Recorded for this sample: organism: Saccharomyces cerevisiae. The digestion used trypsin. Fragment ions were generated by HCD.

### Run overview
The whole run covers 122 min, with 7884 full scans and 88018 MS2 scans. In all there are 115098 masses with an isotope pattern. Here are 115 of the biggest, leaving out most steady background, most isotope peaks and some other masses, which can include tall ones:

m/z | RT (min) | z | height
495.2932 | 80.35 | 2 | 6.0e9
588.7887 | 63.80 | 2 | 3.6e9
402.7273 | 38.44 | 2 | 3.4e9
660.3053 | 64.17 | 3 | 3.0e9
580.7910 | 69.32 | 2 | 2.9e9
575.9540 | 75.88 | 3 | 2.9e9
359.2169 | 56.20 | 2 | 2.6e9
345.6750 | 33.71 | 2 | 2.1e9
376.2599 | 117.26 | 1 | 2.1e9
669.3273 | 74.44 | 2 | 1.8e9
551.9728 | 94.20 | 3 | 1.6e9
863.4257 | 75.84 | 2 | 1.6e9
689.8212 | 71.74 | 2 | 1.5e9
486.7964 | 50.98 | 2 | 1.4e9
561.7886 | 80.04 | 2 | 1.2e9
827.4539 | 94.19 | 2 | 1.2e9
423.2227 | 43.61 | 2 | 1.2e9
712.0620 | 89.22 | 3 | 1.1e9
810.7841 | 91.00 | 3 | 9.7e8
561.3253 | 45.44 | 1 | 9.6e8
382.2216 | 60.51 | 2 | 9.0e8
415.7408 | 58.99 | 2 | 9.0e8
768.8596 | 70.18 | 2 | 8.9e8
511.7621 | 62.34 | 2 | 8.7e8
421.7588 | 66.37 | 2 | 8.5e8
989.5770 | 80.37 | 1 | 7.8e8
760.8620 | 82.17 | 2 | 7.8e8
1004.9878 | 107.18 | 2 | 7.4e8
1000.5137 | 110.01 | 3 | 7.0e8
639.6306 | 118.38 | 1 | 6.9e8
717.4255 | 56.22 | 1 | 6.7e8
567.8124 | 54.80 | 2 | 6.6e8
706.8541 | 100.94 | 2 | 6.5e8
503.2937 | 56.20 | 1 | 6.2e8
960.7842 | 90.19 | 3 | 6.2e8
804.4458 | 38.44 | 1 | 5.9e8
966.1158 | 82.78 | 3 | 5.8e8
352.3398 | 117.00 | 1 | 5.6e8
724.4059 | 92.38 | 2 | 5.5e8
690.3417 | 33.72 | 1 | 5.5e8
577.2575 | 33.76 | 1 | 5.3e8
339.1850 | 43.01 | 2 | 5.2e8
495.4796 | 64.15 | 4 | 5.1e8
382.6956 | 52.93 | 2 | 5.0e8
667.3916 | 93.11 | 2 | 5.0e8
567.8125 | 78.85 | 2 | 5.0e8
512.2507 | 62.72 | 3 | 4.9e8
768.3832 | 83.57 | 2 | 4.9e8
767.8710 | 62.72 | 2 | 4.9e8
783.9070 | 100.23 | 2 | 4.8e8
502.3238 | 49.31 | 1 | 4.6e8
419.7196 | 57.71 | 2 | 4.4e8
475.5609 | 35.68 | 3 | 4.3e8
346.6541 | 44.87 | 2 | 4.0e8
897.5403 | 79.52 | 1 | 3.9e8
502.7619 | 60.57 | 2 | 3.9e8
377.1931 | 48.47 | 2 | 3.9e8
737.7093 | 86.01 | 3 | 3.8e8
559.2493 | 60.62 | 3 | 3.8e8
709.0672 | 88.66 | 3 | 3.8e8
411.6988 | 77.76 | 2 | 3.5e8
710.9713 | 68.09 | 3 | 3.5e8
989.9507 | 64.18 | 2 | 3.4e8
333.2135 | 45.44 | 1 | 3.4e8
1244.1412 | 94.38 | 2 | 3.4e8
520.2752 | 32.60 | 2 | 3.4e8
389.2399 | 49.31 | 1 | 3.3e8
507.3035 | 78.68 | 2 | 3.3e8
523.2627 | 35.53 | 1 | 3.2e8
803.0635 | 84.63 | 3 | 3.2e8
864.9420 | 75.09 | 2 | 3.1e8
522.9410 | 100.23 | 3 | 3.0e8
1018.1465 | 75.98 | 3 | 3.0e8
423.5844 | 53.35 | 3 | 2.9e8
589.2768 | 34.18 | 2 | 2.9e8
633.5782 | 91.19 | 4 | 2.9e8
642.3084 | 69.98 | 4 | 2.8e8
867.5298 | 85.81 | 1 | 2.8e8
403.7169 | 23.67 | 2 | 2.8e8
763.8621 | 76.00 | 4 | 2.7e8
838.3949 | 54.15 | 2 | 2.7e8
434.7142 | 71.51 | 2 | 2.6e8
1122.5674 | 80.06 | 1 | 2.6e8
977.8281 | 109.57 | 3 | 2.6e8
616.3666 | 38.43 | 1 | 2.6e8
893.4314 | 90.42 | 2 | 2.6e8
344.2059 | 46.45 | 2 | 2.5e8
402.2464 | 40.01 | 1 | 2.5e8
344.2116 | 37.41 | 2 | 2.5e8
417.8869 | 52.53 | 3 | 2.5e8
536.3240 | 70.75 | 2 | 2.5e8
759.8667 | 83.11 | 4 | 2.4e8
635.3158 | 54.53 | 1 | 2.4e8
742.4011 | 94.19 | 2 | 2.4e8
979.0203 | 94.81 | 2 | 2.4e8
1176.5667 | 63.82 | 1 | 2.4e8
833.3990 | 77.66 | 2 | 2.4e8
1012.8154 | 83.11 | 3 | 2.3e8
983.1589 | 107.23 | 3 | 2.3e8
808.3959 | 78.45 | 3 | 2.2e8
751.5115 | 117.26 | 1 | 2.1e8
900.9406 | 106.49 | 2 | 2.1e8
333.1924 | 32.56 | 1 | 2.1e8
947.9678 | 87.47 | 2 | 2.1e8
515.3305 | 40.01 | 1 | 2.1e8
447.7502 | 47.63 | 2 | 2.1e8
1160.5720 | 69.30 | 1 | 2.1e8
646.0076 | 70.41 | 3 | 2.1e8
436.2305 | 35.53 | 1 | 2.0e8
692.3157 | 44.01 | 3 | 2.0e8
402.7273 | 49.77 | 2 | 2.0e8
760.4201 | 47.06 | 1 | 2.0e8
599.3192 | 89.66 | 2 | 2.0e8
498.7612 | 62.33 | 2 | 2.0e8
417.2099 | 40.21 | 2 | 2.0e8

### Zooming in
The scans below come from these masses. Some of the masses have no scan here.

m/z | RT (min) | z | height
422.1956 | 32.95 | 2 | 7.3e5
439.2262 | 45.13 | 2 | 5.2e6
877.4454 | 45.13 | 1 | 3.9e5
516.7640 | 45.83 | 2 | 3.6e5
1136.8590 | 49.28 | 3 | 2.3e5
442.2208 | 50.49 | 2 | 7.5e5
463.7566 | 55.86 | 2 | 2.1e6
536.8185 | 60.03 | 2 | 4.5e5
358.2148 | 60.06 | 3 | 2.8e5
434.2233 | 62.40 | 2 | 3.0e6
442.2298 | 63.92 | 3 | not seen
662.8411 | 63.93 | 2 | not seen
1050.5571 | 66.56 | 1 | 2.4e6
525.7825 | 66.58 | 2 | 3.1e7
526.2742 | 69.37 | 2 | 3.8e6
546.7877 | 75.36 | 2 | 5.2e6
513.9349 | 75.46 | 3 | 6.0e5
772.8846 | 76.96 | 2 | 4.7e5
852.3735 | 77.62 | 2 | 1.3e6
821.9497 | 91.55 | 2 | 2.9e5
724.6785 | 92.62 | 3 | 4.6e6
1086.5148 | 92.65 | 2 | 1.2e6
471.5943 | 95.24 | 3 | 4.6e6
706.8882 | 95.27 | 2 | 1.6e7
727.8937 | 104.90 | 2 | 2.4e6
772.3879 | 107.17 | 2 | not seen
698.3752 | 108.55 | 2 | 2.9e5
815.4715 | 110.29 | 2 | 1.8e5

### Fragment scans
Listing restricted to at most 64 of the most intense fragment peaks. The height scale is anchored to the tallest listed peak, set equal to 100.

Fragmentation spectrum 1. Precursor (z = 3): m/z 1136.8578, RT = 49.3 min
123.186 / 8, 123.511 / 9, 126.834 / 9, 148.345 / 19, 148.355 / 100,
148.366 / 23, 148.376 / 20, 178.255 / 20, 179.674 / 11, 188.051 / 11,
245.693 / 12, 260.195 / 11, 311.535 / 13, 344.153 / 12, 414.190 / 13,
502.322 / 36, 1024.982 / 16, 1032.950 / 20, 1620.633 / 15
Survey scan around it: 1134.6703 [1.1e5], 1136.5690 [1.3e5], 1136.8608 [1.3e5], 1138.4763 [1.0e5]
Ions assigned: none
Likeliest peptide: unassigned

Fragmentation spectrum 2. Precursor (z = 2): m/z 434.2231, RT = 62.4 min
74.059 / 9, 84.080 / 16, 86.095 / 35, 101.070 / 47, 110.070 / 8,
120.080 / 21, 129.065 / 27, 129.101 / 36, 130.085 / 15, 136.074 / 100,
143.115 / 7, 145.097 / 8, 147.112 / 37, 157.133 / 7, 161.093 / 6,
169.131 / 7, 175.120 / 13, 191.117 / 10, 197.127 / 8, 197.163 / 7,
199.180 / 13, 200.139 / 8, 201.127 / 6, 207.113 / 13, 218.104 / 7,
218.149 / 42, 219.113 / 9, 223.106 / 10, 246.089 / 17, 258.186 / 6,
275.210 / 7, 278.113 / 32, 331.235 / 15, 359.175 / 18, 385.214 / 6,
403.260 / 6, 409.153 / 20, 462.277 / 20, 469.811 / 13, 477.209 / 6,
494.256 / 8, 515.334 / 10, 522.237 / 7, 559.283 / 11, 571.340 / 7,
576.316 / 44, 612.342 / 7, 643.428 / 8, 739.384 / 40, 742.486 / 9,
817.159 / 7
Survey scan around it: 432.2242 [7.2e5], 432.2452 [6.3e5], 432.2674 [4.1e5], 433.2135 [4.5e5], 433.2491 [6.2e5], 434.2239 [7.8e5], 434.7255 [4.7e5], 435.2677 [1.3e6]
Ions assigned: 147.112: y1, 218.149: y2, 331.235: y3, 462.277: y4, 576.316: y5, 739.384: y6, 129.065: b2, 129.101: y1-H2O, 130.085: y1-NH3, 200.139: y2-H2O, 201.127: y2-NH3, 559.283: y5-NH3, 101.070: a2, 246.089: int(NM), 278.113: int(YN), 359.175: int(NMI), 409.153: int(YNM), 522.237: int(YNMI), 84.080: Imm-K-NH3, 86.095: Imm-L/I, 136.074: Imm-Y
Likeliest peptide: GAYNMIAK
Certainty: 99%

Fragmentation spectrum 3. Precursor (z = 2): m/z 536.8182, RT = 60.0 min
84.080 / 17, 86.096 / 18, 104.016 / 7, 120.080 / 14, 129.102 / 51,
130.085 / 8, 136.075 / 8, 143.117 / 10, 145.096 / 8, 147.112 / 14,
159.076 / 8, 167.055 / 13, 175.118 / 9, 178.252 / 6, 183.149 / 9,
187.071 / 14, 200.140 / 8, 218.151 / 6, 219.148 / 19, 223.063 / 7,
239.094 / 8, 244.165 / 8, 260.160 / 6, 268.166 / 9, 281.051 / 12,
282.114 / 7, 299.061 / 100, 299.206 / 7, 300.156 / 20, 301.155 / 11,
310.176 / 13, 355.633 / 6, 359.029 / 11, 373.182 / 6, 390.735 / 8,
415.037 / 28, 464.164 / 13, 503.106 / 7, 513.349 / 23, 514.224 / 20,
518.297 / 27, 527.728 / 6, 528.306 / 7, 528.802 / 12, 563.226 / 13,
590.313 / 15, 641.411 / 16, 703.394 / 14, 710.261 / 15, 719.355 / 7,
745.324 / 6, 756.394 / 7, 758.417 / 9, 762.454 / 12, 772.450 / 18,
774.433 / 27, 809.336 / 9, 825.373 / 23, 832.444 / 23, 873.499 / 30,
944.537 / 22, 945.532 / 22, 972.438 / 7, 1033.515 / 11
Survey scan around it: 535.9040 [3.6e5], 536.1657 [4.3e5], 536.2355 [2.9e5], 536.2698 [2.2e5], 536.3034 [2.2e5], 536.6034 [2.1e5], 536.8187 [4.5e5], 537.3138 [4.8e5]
Ions assigned: 175.118: y1, 590.313: y4, 703.394: y5, 774.433: y6, 873.499: y7, 944.537: y8, 200.140: b2, 299.206: b3, 528.306: parent-NH3++, 84.080: Imm-K-NH3, 86.096: Imm-L/I, 945.532: y8 13C
Likeliest peptide: KAVAIC[+71.0371]LQR
Certainty: 90%

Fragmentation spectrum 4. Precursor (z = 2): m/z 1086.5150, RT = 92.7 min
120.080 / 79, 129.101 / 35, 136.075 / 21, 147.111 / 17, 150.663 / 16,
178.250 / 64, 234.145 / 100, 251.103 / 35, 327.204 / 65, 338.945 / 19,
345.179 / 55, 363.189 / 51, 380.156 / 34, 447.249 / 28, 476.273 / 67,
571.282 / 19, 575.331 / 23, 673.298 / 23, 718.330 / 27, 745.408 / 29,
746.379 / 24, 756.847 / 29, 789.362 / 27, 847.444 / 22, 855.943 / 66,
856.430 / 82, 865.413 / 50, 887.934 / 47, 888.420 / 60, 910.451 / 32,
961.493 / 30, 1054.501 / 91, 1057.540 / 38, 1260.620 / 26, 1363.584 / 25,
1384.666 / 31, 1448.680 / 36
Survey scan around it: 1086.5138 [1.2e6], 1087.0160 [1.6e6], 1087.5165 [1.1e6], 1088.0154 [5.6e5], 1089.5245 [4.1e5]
Ions assigned: 147.111: y1, 234.145: y2, 363.189: y3, 476.273: y4, 575.331: y5, 910.451: y8, 1057.540: y9, 1448.680: y12, 887.934: y15++, 251.103: b2, 129.101: y1-H2O, 345.179: y3-H2O, 745.408: y7-CH4SO, 1384.666: y12-CH4SO, 380.156: b3-H2O, 673.298: b11-H2O++, 327.204: int(PTK), 120.080: Imm-F, 136.075: Imm-Y
Likeliest peptide: YSFPTKDEFFTSM[Oxidation]VLESK
Certainty: 99%

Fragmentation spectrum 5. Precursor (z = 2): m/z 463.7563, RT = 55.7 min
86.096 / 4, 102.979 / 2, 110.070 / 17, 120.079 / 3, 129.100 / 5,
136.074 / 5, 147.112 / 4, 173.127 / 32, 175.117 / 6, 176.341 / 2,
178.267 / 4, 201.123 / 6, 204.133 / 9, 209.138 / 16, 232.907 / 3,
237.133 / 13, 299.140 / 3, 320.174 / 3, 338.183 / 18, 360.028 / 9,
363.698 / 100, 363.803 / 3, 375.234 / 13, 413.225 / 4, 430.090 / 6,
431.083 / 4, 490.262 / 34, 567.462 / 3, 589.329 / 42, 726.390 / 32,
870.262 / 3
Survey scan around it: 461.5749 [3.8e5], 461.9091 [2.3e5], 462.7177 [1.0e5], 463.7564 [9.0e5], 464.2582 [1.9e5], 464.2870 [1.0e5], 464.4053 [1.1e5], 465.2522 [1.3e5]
Ions assigned: 175.117: y1, 375.234: y3, 490.262: y4, 589.329: y5, 726.390: y6, 363.698: y6++, 201.123: b2, 338.183: b3, 320.174: b3-H2O, 173.127: a2, 209.138: int(VH-CO), 237.133: int(VH), 86.096: Imm-L/I, 110.070: Imm-H
Likeliest peptide: TVHVDLSR
Certainty: 99%

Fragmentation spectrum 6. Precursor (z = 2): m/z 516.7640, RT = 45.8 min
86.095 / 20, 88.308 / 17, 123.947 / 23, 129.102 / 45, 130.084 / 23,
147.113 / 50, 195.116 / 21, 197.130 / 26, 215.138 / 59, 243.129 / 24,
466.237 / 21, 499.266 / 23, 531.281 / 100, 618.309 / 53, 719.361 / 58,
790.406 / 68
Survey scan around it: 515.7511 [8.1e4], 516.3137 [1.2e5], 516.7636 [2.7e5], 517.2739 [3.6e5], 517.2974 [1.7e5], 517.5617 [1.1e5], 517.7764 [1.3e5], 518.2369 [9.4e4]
Ions assigned: 147.113: y1, 531.281: y5, 618.309: y6, 719.361: y7, 790.406: y8, 243.129: b2, 129.102: y1-H2O, 130.084: y1-NH3, 215.138: a2, 86.095: Imm-L/I
Likeliest peptide: ELATSPASEK
Certainty: 99%

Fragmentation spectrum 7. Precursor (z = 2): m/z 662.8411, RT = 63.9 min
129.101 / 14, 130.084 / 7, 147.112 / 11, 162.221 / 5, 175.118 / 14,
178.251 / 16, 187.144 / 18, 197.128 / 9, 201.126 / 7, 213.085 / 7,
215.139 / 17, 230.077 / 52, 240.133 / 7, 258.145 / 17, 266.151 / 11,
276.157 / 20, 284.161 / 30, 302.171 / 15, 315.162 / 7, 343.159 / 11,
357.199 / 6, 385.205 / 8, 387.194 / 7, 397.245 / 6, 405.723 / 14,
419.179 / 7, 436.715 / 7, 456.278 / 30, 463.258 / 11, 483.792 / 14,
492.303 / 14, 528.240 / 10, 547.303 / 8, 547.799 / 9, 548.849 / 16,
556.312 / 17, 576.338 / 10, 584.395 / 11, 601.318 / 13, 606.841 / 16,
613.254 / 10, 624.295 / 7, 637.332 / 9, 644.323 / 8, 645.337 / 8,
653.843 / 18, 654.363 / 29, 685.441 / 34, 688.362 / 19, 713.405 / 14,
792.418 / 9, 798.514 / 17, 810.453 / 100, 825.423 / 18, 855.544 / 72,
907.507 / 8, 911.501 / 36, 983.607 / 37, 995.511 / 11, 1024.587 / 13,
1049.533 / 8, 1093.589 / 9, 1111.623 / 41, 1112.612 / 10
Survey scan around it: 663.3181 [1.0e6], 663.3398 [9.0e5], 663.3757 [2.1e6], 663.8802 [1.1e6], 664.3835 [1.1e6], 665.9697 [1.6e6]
Ions assigned: 147.112: y1, 276.157: y2, 601.318: y5, 688.362: y6, 825.423: y7, 995.511: y9, 547.799: y10++, 387.194: b4, 637.332: b6, 1049.533: b10, 130.084: y1-NH3, 258.145: y2-H2O, 213.085: b2-H2O, 302.171: a3, 653.843: parent-H2O++
Likeliest peptide: ETVGIHSPIDEK
Certainty: 99%

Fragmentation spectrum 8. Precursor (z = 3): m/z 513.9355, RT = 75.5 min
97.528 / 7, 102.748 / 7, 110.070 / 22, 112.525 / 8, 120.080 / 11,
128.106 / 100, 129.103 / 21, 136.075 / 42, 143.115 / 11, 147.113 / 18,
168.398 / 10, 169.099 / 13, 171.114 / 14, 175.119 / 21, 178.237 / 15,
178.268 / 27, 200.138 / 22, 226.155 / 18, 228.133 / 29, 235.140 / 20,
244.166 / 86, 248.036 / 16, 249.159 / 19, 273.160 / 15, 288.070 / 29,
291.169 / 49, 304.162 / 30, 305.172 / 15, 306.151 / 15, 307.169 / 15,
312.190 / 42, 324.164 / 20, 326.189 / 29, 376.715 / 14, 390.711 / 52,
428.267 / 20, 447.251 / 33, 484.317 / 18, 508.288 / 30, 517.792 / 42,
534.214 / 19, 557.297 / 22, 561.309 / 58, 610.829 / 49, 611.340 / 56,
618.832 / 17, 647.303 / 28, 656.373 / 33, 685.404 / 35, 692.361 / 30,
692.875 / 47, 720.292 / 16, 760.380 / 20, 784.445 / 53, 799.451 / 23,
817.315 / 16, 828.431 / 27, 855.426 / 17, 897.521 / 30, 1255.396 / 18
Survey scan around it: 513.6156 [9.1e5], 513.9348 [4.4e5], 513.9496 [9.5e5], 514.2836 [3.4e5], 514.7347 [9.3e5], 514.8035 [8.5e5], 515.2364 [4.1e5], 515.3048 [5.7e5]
Ions assigned: 175.119: y1, 304.162: y2, 534.214: y4, 647.303: y5, 760.380: y6, 326.189: b5++, 390.711: b6++, 447.251: b7++, 561.309: b9++, 110.070: Imm-H, 120.080: Imm-F
Likeliest peptide: LRFPHELIDDER
Certainty: 99%

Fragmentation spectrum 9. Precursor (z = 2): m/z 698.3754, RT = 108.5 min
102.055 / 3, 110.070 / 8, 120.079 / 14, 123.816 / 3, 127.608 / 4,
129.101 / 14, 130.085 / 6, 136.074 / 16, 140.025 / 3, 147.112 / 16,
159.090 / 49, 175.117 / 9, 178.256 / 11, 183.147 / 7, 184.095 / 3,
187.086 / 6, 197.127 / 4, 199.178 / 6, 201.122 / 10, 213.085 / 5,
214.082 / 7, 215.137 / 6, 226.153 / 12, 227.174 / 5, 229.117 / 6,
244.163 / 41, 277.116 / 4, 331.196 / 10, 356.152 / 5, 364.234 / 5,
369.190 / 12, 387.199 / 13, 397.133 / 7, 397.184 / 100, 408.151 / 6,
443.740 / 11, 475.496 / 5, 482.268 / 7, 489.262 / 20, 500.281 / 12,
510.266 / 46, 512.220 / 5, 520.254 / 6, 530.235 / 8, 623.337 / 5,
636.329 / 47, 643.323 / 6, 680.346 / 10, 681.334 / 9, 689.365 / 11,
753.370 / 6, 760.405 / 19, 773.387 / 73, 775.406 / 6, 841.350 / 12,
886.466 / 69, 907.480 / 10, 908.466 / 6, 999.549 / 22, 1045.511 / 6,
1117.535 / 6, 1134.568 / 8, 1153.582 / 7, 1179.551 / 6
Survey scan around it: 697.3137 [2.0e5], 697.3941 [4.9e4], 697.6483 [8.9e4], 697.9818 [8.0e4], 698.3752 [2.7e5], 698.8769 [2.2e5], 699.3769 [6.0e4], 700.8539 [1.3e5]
Ions assigned: 147.112: y1, 244.163: y2, 331.196: y3, 489.262: y5, 636.329: y6, 773.387: y7, 387.199: y7++, 886.466: y8, 443.740: y8++, 999.549: y9, 500.281: y9++, 397.184: b3, 510.266: b4, 760.405: b6, 907.480: b7, 129.101: y1-H2O, 130.085: y1-NH3, 226.153: y2-H2O, 1134.568: b10-H2O, 369.190: a3, 482.268: a4, 689.365: parent-H2O++, 199.178: int(IL-CO), 227.174: int(IL), 364.234: int(ILH), 110.070: Imm-H, 120.079: Imm-F, 159.090: Imm-W
Likeliest peptide: LN[Ammonia-loss]WILHFGTSPK
Certainty: 70%

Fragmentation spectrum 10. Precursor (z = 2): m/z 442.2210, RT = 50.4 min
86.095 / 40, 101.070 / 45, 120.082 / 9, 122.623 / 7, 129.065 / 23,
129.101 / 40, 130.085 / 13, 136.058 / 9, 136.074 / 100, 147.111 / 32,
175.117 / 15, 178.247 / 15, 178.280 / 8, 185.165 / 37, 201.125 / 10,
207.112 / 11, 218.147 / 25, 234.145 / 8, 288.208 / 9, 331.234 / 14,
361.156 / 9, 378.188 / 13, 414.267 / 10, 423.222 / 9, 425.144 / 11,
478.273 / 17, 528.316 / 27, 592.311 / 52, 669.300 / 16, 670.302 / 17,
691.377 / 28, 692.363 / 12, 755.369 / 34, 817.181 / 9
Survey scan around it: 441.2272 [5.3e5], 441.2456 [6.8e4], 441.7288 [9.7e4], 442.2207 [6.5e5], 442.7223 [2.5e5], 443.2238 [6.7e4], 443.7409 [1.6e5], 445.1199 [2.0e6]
Compared with scan 2, the neutral mass is about 16.00 Da heavier. Shared peaks include scan 2's b2, y1, y2 and y3. Shifted by that mass: scan 2's y4 to 478.273, y5 to 592.311, y6 to 755.369.
Ions assigned: 147.111: y1, 218.147: y2, 331.234: y3, 478.273: y4, 592.311: y5, 755.369: y6, 378.188: y6++, 129.065: b2, 129.101: y1-H2O, 130.085: y1-NH3, 201.125: y2-NH3, 414.267: y4-CH4SO, 691.377: y6-CH4SO, 101.070: a2, 425.144: int(YNM[Oxidation]), 86.095: Imm-L/I, 136.074: Imm-Y
Likeliest peptide: GAYNM[Oxidation]IAK
Certainty: 99%

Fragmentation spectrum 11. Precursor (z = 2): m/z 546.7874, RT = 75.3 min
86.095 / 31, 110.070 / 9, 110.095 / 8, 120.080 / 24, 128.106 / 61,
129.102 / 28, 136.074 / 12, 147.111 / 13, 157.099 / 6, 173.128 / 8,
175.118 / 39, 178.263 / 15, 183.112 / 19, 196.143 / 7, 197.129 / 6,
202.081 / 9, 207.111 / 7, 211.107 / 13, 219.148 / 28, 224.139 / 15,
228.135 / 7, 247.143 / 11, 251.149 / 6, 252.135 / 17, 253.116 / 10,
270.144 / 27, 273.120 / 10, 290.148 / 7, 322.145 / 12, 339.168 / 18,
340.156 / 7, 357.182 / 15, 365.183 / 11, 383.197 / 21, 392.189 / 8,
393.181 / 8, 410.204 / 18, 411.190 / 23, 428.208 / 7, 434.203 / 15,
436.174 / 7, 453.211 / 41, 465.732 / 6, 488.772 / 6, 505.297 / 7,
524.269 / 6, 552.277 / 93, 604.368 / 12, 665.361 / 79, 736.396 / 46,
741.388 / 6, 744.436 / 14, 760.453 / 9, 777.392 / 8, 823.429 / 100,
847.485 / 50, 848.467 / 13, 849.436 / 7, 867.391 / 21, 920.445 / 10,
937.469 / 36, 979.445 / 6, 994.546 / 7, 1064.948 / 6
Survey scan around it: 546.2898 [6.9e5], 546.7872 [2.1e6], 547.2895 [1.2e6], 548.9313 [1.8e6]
Ions assigned: 175.118: y1, 290.148: y2, 453.211: y3, 552.277: y4, 665.361: y5, 736.396: y6, 823.429: y7, 937.469: y8, 270.144: b2, 357.182: b3, 428.208: b4, 273.120: y2-NH3, 920.445: y8-NH3, 252.135: b2-H2O, 253.116: b2-NH3, 339.168: b3-H2O, 410.204: b4-H2O, 411.190: b4-NH3, 524.269: b5-NH3, 128.106: a1, 202.081: int(NS), 86.095: Imm-L/I, 136.074: Imm-Y
Likeliest peptide: [Acetyl]-LNSAIVYDR
Certainty: 85%

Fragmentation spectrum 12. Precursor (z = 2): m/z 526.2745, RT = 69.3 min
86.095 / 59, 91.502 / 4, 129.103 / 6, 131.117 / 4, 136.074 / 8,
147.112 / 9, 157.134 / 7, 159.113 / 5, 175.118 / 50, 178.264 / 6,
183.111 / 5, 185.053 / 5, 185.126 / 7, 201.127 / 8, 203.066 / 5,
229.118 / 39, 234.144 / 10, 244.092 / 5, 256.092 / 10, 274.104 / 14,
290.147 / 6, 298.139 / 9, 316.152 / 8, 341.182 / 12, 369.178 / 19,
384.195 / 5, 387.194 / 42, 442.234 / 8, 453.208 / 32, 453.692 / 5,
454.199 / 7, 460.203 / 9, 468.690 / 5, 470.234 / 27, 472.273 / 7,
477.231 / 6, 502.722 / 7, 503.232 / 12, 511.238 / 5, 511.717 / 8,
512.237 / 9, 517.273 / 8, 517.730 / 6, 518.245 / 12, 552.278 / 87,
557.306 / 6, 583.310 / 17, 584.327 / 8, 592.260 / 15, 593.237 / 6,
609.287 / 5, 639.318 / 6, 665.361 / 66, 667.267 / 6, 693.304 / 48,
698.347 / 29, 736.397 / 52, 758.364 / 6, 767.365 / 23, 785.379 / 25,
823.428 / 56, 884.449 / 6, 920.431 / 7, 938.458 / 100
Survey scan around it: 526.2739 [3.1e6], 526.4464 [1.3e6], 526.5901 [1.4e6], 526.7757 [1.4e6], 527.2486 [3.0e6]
Against scan 11, this peptide measures about 41.03 Da lighter. The peaks in common include that scan's y1, y2, y3, y4, y5, y6 and y7. Moved by the same mass: that scan's b2 to 229.118, b3 to 316.152.
Ions assigned: 175.118: y1, 290.147: y2, 453.208: y3, 552.278: y4, 665.361: y5, 736.397: y6, 823.428: y7, 938.458: y8, 229.118: b2, 316.152: b3, 298.139: b3-H2O, 369.178: b4-H2O, 517.273: parent-H2O++, 157.134: int(AI-CO), 185.126: int(AI), 203.066: int(N[Deamidated]S), 256.092: int(N[Deamidated]SA-H2O), 274.104: int(N[Deamidated]SA), 86.095: Imm-L/I, 136.074: Imm-Y
Likeliest peptide: LN[Deamidated]SAIVYDR
Certainty: 99%

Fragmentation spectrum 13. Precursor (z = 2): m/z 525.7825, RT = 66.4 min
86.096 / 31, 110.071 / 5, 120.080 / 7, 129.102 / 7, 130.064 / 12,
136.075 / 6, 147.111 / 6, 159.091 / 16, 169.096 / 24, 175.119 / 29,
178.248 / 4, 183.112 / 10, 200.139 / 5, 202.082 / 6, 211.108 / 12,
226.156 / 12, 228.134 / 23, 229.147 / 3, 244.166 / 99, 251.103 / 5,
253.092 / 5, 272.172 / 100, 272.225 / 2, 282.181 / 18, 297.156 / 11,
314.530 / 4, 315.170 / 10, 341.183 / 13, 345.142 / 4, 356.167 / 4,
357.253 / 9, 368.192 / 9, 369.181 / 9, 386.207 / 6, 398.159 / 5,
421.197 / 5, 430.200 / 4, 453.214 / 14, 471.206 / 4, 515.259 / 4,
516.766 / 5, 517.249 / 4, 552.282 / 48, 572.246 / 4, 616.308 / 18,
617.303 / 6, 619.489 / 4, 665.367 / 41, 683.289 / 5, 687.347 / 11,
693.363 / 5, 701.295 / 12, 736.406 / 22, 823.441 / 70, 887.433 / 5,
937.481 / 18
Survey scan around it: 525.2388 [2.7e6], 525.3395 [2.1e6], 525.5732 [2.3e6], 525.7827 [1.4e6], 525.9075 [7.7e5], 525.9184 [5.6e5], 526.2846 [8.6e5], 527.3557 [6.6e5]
Compared with scan 12, the neutral mass is about 0.98 Da lighter. Shared peaks include that scan's y1, y3, y4, y5, y6 and y7. Shifted by that mass: that scan's b2 to 228.134, b3 to 315.170, y8 to 937.481.
Ions assigned: 175.119: y1, 453.214: y3, 552.282: y4, 665.367: y5, 736.406: y6, 823.441: y7, 937.481: y8, 228.134: b2, 315.170: b3, 386.207: b4, 211.108: b2-NH3, 297.156: b3-H2O, 368.192: b4-H2O, 369.181: b4-NH3, 200.139: a2, 202.082: int(NS), 86.096: Imm-L/I, 136.075: Imm-Y
Likeliest peptide: LNSAIVYDR
Certainty: 99%

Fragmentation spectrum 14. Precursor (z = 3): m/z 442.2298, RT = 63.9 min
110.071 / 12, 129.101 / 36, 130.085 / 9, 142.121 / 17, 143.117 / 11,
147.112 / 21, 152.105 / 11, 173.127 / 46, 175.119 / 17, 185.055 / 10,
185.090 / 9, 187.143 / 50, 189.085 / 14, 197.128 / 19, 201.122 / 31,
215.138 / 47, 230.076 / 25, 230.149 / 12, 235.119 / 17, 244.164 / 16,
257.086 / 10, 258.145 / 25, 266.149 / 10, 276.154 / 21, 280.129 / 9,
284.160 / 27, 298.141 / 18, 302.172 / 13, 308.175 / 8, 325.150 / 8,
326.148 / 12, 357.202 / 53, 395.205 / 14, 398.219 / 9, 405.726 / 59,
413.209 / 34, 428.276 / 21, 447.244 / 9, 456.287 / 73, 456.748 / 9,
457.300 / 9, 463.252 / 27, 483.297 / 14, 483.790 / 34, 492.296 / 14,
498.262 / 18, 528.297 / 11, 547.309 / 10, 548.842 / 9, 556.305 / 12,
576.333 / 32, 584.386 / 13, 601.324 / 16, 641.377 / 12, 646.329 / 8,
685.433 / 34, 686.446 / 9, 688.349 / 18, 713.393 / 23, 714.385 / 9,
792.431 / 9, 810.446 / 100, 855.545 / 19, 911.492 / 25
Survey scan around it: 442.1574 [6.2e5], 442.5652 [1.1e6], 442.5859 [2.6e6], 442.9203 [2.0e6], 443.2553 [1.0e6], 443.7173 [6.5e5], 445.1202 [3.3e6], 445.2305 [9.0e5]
Same neutral mass as scan 7, at another charge and at about the same time. The peaks in common include that scan's y1, y2, y5 and y6.
Ions assigned: 147.112: y1, 276.154: y2, 601.324: y5, 688.349: y6, 413.209: y7++, 498.262: y9++, 129.101: y1-H2O, 130.085: y1-NH3, 258.145: y2-H2O, 302.172: a3, 110.071: Imm-H
Likeliest peptide: ETVGIHSPIDEK
Certainty: 90%
Likely co-fragmented peptide: LTSITPHLGSATK [z=3] - 215.138: b2, 463.252: y5, 576.333: y6, 713.393: y7, 810.446: y8, 911.492: y9

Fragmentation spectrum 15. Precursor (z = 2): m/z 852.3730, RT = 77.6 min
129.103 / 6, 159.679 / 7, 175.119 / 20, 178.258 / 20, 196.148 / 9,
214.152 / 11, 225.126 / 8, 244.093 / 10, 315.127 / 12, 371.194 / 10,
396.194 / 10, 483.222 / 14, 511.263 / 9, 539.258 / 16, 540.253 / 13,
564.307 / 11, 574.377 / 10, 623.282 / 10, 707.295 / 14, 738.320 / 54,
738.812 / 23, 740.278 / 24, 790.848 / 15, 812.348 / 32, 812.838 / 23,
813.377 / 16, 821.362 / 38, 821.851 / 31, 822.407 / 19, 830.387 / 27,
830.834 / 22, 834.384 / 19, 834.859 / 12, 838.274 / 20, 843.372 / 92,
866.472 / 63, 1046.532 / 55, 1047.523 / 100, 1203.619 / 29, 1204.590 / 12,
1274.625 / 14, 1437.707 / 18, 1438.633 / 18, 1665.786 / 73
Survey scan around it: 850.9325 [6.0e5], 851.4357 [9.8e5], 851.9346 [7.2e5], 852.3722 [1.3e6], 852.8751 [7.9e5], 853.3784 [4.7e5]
Ions assigned: none
Likeliest peptide: none found

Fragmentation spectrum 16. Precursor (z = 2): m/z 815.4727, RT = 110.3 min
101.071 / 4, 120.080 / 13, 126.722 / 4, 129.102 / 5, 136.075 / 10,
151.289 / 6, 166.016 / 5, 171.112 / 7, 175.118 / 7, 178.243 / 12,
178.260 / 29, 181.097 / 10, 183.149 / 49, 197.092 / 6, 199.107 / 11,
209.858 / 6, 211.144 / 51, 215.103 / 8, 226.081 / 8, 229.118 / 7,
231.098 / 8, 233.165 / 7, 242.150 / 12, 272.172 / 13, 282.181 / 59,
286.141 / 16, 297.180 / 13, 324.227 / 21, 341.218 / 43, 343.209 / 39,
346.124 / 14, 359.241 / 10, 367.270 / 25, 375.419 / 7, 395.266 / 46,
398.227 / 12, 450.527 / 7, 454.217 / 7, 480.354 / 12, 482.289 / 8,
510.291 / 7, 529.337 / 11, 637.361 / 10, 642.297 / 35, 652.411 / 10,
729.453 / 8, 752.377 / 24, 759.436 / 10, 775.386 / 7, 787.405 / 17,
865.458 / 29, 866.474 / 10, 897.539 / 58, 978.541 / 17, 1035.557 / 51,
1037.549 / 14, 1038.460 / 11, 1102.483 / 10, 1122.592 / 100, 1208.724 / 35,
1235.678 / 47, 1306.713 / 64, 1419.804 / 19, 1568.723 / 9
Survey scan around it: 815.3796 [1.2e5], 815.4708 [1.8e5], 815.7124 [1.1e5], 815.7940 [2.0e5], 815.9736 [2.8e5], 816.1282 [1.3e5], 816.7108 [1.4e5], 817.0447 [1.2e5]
Ions assigned: 175.118: y1, 272.172: y2, 343.209: y3, 752.377: y6, 865.458: y7, 978.541: y8, 1035.557: y9, 1122.592: y10, 1235.678: y11, 1306.713: y12, 1419.804: y13, 211.144: b2, 324.227: b3, 395.266: b4, 652.411: b7, 183.149: a2, 367.270: a4, 171.112: int(GL), 282.181: int(PIA), 120.080: Imm-F
Likeliest peptide: LPIALSGLIFFDAPR
Certainty: 99%

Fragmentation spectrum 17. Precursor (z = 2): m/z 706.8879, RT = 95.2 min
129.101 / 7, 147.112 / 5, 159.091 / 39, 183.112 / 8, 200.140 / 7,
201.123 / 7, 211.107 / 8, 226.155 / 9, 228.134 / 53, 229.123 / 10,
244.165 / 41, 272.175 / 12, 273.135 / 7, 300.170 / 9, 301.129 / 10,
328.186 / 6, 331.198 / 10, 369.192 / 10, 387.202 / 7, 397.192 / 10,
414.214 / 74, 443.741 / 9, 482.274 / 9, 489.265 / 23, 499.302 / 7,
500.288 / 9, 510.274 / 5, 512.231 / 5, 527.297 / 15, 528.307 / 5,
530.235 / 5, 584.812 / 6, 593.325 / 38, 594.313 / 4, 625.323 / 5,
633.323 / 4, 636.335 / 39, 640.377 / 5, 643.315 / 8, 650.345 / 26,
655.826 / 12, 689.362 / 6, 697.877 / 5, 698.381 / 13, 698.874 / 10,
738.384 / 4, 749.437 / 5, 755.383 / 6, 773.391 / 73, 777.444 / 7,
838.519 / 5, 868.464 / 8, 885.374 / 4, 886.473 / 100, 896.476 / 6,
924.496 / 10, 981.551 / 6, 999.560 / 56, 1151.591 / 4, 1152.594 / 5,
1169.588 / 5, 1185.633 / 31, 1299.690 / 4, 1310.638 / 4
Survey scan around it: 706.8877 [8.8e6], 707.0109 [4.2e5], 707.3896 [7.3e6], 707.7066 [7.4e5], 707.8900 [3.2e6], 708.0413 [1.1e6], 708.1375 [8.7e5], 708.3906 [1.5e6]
Ions assigned: 147.112: y1, 244.165: y2, 331.198: y3, 489.265: y5, 636.335: y6, 773.391: y7, 387.202: y7++, 886.473: y8, 443.741: y8++, 999.560: y9, 500.288: y9++, 1185.633: y10, 593.325: y10++, 1299.690: y11, 650.345: y11++, 228.134: b2, 414.214: b3, 527.297: b4, 640.377: b5, 777.444: b6, 924.496: b7, 1169.588: b10, 129.101: y1-H2O, 226.155: y2-H2O, 755.383: y7-H2O, 868.464: y8-H2O, 981.551: y9-H2O, 584.812: y10-NH3++, 211.107: b2-NH3, 397.192: b3-NH3, 510.274: b4-NH3, 1151.591: b10-H2O, 1152.594: b10-NH3, 625.323: b11-NH3++, 200.140: a2, 499.302: a4, 697.877: parent-H2O++, 698.381: parent-NH3++, 272.175: int(WI-CO), 273.135: int(NW-CO), 300.170: int(WI), 301.129: int(NW), 159.091: Imm-W
Likeliest peptide: LNWILHFGTSPK
Certainty: 99%

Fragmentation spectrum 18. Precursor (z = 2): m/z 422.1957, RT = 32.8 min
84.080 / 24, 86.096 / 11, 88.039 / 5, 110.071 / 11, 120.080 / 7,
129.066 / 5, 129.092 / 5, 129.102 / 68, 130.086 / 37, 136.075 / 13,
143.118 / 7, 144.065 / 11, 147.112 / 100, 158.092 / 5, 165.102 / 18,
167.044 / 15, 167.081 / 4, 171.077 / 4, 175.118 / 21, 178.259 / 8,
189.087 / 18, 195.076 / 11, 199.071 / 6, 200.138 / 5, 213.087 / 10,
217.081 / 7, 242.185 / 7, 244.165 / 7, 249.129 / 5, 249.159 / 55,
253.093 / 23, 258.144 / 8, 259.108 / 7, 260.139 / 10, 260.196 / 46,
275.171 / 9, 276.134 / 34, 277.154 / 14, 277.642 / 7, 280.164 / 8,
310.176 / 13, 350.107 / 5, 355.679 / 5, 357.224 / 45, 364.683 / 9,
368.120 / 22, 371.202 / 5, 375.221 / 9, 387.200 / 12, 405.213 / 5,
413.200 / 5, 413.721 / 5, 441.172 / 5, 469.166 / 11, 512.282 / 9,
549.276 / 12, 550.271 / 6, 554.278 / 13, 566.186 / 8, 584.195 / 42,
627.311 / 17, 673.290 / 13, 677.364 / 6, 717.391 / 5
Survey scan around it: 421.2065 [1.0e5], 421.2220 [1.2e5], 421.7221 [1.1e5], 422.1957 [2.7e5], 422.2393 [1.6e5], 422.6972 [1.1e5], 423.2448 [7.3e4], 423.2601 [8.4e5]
Ions assigned: 147.112: y1, 260.196: y2, 375.221: y3, 512.282: y4, 627.311: y5, 364.683: y6++, 217.081: b2, 469.166: b4, 584.195: b5, 129.102: y1-H2O, 130.086: y1-NH3, 242.185: y2-H2O, 355.679: y6-H2O++, 199.071: b2-H2O, 566.186: b5-H2O, 88.039: a1, 189.087: a2, 441.172: a4, 368.120: int(DHD), 84.080: Imm-K-NH3, 86.096: Imm-L/I, 110.071: Imm-H
Likeliest peptide: DTDHDLK
Certainty: 99%

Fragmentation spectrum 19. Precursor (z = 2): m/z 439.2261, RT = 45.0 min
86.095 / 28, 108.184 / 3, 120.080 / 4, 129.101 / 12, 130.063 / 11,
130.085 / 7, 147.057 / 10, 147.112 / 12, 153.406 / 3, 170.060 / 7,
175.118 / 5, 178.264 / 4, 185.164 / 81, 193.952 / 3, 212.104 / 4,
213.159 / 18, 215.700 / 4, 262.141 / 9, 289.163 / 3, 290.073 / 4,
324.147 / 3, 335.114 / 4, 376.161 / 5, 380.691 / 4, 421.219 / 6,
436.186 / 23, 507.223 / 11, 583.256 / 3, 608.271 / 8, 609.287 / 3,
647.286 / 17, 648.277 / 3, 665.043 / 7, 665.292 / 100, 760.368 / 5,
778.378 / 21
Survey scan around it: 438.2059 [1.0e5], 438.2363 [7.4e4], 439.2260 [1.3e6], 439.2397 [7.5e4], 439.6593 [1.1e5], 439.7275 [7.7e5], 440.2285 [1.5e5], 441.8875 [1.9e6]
Ions assigned: 147.112: y1, 262.141: y2, 436.186: y3, 507.223: y4, 608.271: y5, 665.292: y6, 778.378: y7, 213.159: b2, 129.101: y1-H2O, 130.085: y1-NH3, 647.286: y6-H2O, 324.147: y6-H2O++, 760.368: y7-H2O, 380.691: y7-H2O++, 185.164: a2, 86.095: Imm-L/I
Likeliest peptide: VLGTAC[+71.0371]DK
Certainty: 90%

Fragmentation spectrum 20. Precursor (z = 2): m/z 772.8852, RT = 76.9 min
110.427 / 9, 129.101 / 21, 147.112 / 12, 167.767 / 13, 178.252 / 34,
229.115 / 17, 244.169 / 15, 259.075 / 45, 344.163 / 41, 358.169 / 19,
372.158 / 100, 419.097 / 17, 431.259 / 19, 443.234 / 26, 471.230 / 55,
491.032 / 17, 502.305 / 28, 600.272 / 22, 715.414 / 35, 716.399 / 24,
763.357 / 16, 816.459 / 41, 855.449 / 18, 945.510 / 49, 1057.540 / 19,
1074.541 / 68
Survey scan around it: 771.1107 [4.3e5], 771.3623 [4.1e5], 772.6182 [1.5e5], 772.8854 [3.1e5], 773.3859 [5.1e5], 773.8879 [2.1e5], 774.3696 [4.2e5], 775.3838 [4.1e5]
Ions assigned: 147.112: y1, 431.259: y4, 502.305: y5, 715.414: y8, 816.459: y9, 945.510: y10, 1074.541: y11, 259.075: b2, 372.158: b3, 471.230: b4, 600.272: b5, 129.101: y1-H2O, 344.163: a3, 443.234: a4
Likeliest peptide: [Gln->pyro-Glu]-QM[Oxidation]IVEETGGVAGQVK
Certainty: 99%

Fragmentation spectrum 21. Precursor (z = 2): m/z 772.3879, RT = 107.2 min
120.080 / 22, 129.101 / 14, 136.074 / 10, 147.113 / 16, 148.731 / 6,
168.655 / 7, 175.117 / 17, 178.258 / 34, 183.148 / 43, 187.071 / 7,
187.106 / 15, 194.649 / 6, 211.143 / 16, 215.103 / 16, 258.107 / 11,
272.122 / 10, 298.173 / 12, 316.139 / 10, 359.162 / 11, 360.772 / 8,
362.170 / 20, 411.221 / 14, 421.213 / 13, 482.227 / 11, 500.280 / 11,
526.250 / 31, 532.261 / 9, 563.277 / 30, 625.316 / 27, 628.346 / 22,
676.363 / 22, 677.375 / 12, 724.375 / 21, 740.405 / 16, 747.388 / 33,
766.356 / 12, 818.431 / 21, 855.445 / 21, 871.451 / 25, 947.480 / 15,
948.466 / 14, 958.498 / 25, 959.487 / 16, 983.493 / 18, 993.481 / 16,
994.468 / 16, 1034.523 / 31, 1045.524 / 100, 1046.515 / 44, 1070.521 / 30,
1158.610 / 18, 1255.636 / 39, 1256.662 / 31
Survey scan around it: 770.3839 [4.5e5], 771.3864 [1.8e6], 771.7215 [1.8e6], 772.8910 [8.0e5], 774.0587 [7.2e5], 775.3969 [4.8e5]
Ions assigned: 147.113: y1, 411.221: y3, 526.250: y4, 625.316: y5, 724.375: y6, 871.451: y7, 958.498: y8, 1045.524: y9, 1158.610: y10, 1255.636: y11, 129.101: y1-H2O, 482.227: b5-NH3, 298.173: int(PIS), 120.080: Imm-F, 136.074: Imm-Y
Likeliest peptide: SSNPISSFVVDTYK
Certainty: 99%

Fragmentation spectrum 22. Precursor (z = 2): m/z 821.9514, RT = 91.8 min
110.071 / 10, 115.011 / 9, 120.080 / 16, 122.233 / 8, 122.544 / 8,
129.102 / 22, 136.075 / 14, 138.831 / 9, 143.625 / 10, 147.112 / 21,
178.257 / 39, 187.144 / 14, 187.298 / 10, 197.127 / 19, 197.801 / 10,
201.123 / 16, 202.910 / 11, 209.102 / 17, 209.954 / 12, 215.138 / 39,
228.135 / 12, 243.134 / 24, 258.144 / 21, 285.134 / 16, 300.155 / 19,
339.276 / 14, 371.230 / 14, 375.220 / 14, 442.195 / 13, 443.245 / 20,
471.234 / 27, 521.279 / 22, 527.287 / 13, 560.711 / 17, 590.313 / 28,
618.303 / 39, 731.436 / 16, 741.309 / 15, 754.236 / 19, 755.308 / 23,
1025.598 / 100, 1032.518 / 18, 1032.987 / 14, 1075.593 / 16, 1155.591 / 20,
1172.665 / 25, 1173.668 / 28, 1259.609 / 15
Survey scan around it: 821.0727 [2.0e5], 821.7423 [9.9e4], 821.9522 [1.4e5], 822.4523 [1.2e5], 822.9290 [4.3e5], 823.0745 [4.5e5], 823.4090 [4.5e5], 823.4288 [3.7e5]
Ions assigned: 147.112: y1, 375.220: y3, 1025.598: y9, 1172.665: y10, 471.234: b4, 618.303: b5, 521.279: b9++, 1155.591: b10, 129.102: y1-H2O, 258.144: y2-H2O, 110.071: Imm-H, 120.080: Imm-F, 136.075: Imm-Y, 1173.668: y10 13C
Likeliest peptide: VYAHFPINVNIVEK
Certainty: 90%

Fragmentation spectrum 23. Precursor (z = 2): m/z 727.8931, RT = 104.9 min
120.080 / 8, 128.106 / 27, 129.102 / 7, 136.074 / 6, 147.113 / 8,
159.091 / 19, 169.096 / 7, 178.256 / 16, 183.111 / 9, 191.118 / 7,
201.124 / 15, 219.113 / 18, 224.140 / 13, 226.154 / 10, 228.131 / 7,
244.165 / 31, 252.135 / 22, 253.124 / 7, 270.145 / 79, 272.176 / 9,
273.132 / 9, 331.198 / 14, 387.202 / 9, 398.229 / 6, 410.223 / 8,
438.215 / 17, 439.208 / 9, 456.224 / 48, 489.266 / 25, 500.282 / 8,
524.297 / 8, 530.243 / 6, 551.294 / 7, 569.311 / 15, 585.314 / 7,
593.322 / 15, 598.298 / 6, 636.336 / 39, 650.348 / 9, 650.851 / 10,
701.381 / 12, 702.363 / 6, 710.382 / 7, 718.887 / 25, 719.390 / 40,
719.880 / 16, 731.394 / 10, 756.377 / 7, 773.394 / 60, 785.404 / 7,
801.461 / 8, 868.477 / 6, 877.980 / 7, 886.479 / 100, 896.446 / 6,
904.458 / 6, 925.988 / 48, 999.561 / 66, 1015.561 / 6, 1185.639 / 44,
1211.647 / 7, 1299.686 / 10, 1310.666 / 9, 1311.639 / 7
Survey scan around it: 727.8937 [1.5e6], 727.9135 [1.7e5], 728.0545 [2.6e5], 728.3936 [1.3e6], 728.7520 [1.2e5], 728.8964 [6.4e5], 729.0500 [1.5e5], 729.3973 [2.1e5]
Compared with scan 17, the neutral mass is about 42.01 Da heavier. Shared peaks include scan 17's y7++, y8, y9, y9++, y10, y10++, y11 and y11++. Moved by the same mass: scan 17's b2 to 270.145, b3 to 456.224, b4 to 569.311.
Ions assigned: 147.113: y1, 244.165: y2, 331.198: y3, 489.266: y5, 636.336: y6, 773.394: y7, 387.202: y7++, 886.479: y8, 999.561: y9, 500.282: y9++, 1185.639: y10, 593.322: y10++, 1299.686: y11, 650.348: y11++, 270.145: b2, 456.224: b3, 569.311: b4, 129.102: y1-H2O, 226.154: y2-H2O, 252.135: b2-H2O, 438.215: b3-H2O, 551.294: b4-H2O, 128.106: a1, 718.887: parent-H2O++, 120.080: Imm-F, 159.091: Imm-W, 650.851: y11++ 13C, 719.390: parent-H2O++ 13C
Likeliest peptide: [Acetyl]-LNWILHFGTSPK
Certainty: 80%

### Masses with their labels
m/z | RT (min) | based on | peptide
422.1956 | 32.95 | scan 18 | DTDHDLK
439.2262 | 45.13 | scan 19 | VLGTAC[+71.0371]DK
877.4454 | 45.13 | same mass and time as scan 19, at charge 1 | VLGTAC[+71.0371]DK
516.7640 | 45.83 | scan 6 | ELATSPASEK
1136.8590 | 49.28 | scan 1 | unknown
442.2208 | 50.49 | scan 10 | GAYNM[Oxidation]IAK
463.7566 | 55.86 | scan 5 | TVHVDLSR
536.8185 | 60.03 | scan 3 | KAVAIC[+71.0371]LQR
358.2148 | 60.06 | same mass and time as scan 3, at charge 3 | KAVAIC[+71.0371]LQR
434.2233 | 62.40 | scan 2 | GAYNMIAK
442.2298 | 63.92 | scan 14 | ETVGIHSPIDEK
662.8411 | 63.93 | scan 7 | ETVGIHSPIDEK
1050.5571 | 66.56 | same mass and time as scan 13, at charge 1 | LNSAIVYDR
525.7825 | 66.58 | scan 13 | LNSAIVYDR
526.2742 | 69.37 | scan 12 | LN[Deamidated]SAIVYDR
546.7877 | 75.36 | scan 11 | [Acetyl]-LNSAIVYDR
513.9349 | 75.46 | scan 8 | LRFPHELIDDER
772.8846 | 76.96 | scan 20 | [Gln->pyro-Glu]-QM[Oxidation]IVEETGGVAGQVK
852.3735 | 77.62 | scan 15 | unknown
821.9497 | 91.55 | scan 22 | VYAHFPINVNIVEK
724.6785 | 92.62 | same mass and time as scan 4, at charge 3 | YSFPTKDEFFTSM[Oxidation]VLESK
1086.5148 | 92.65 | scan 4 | YSFPTKDEFFTSM[Oxidation]VLESK
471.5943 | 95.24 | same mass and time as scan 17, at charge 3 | LNWILHFGTSPK
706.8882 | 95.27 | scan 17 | LNWILHFGTSPK
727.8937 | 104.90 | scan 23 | [Acetyl]-LNWILHFGTSPK (uncertain)
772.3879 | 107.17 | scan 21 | SSNPISSFVVDTYK
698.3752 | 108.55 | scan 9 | LN[Ammonia-loss]WILHFGTSPK (uncertain)
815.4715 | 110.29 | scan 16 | LPIALSGLIFFDAPR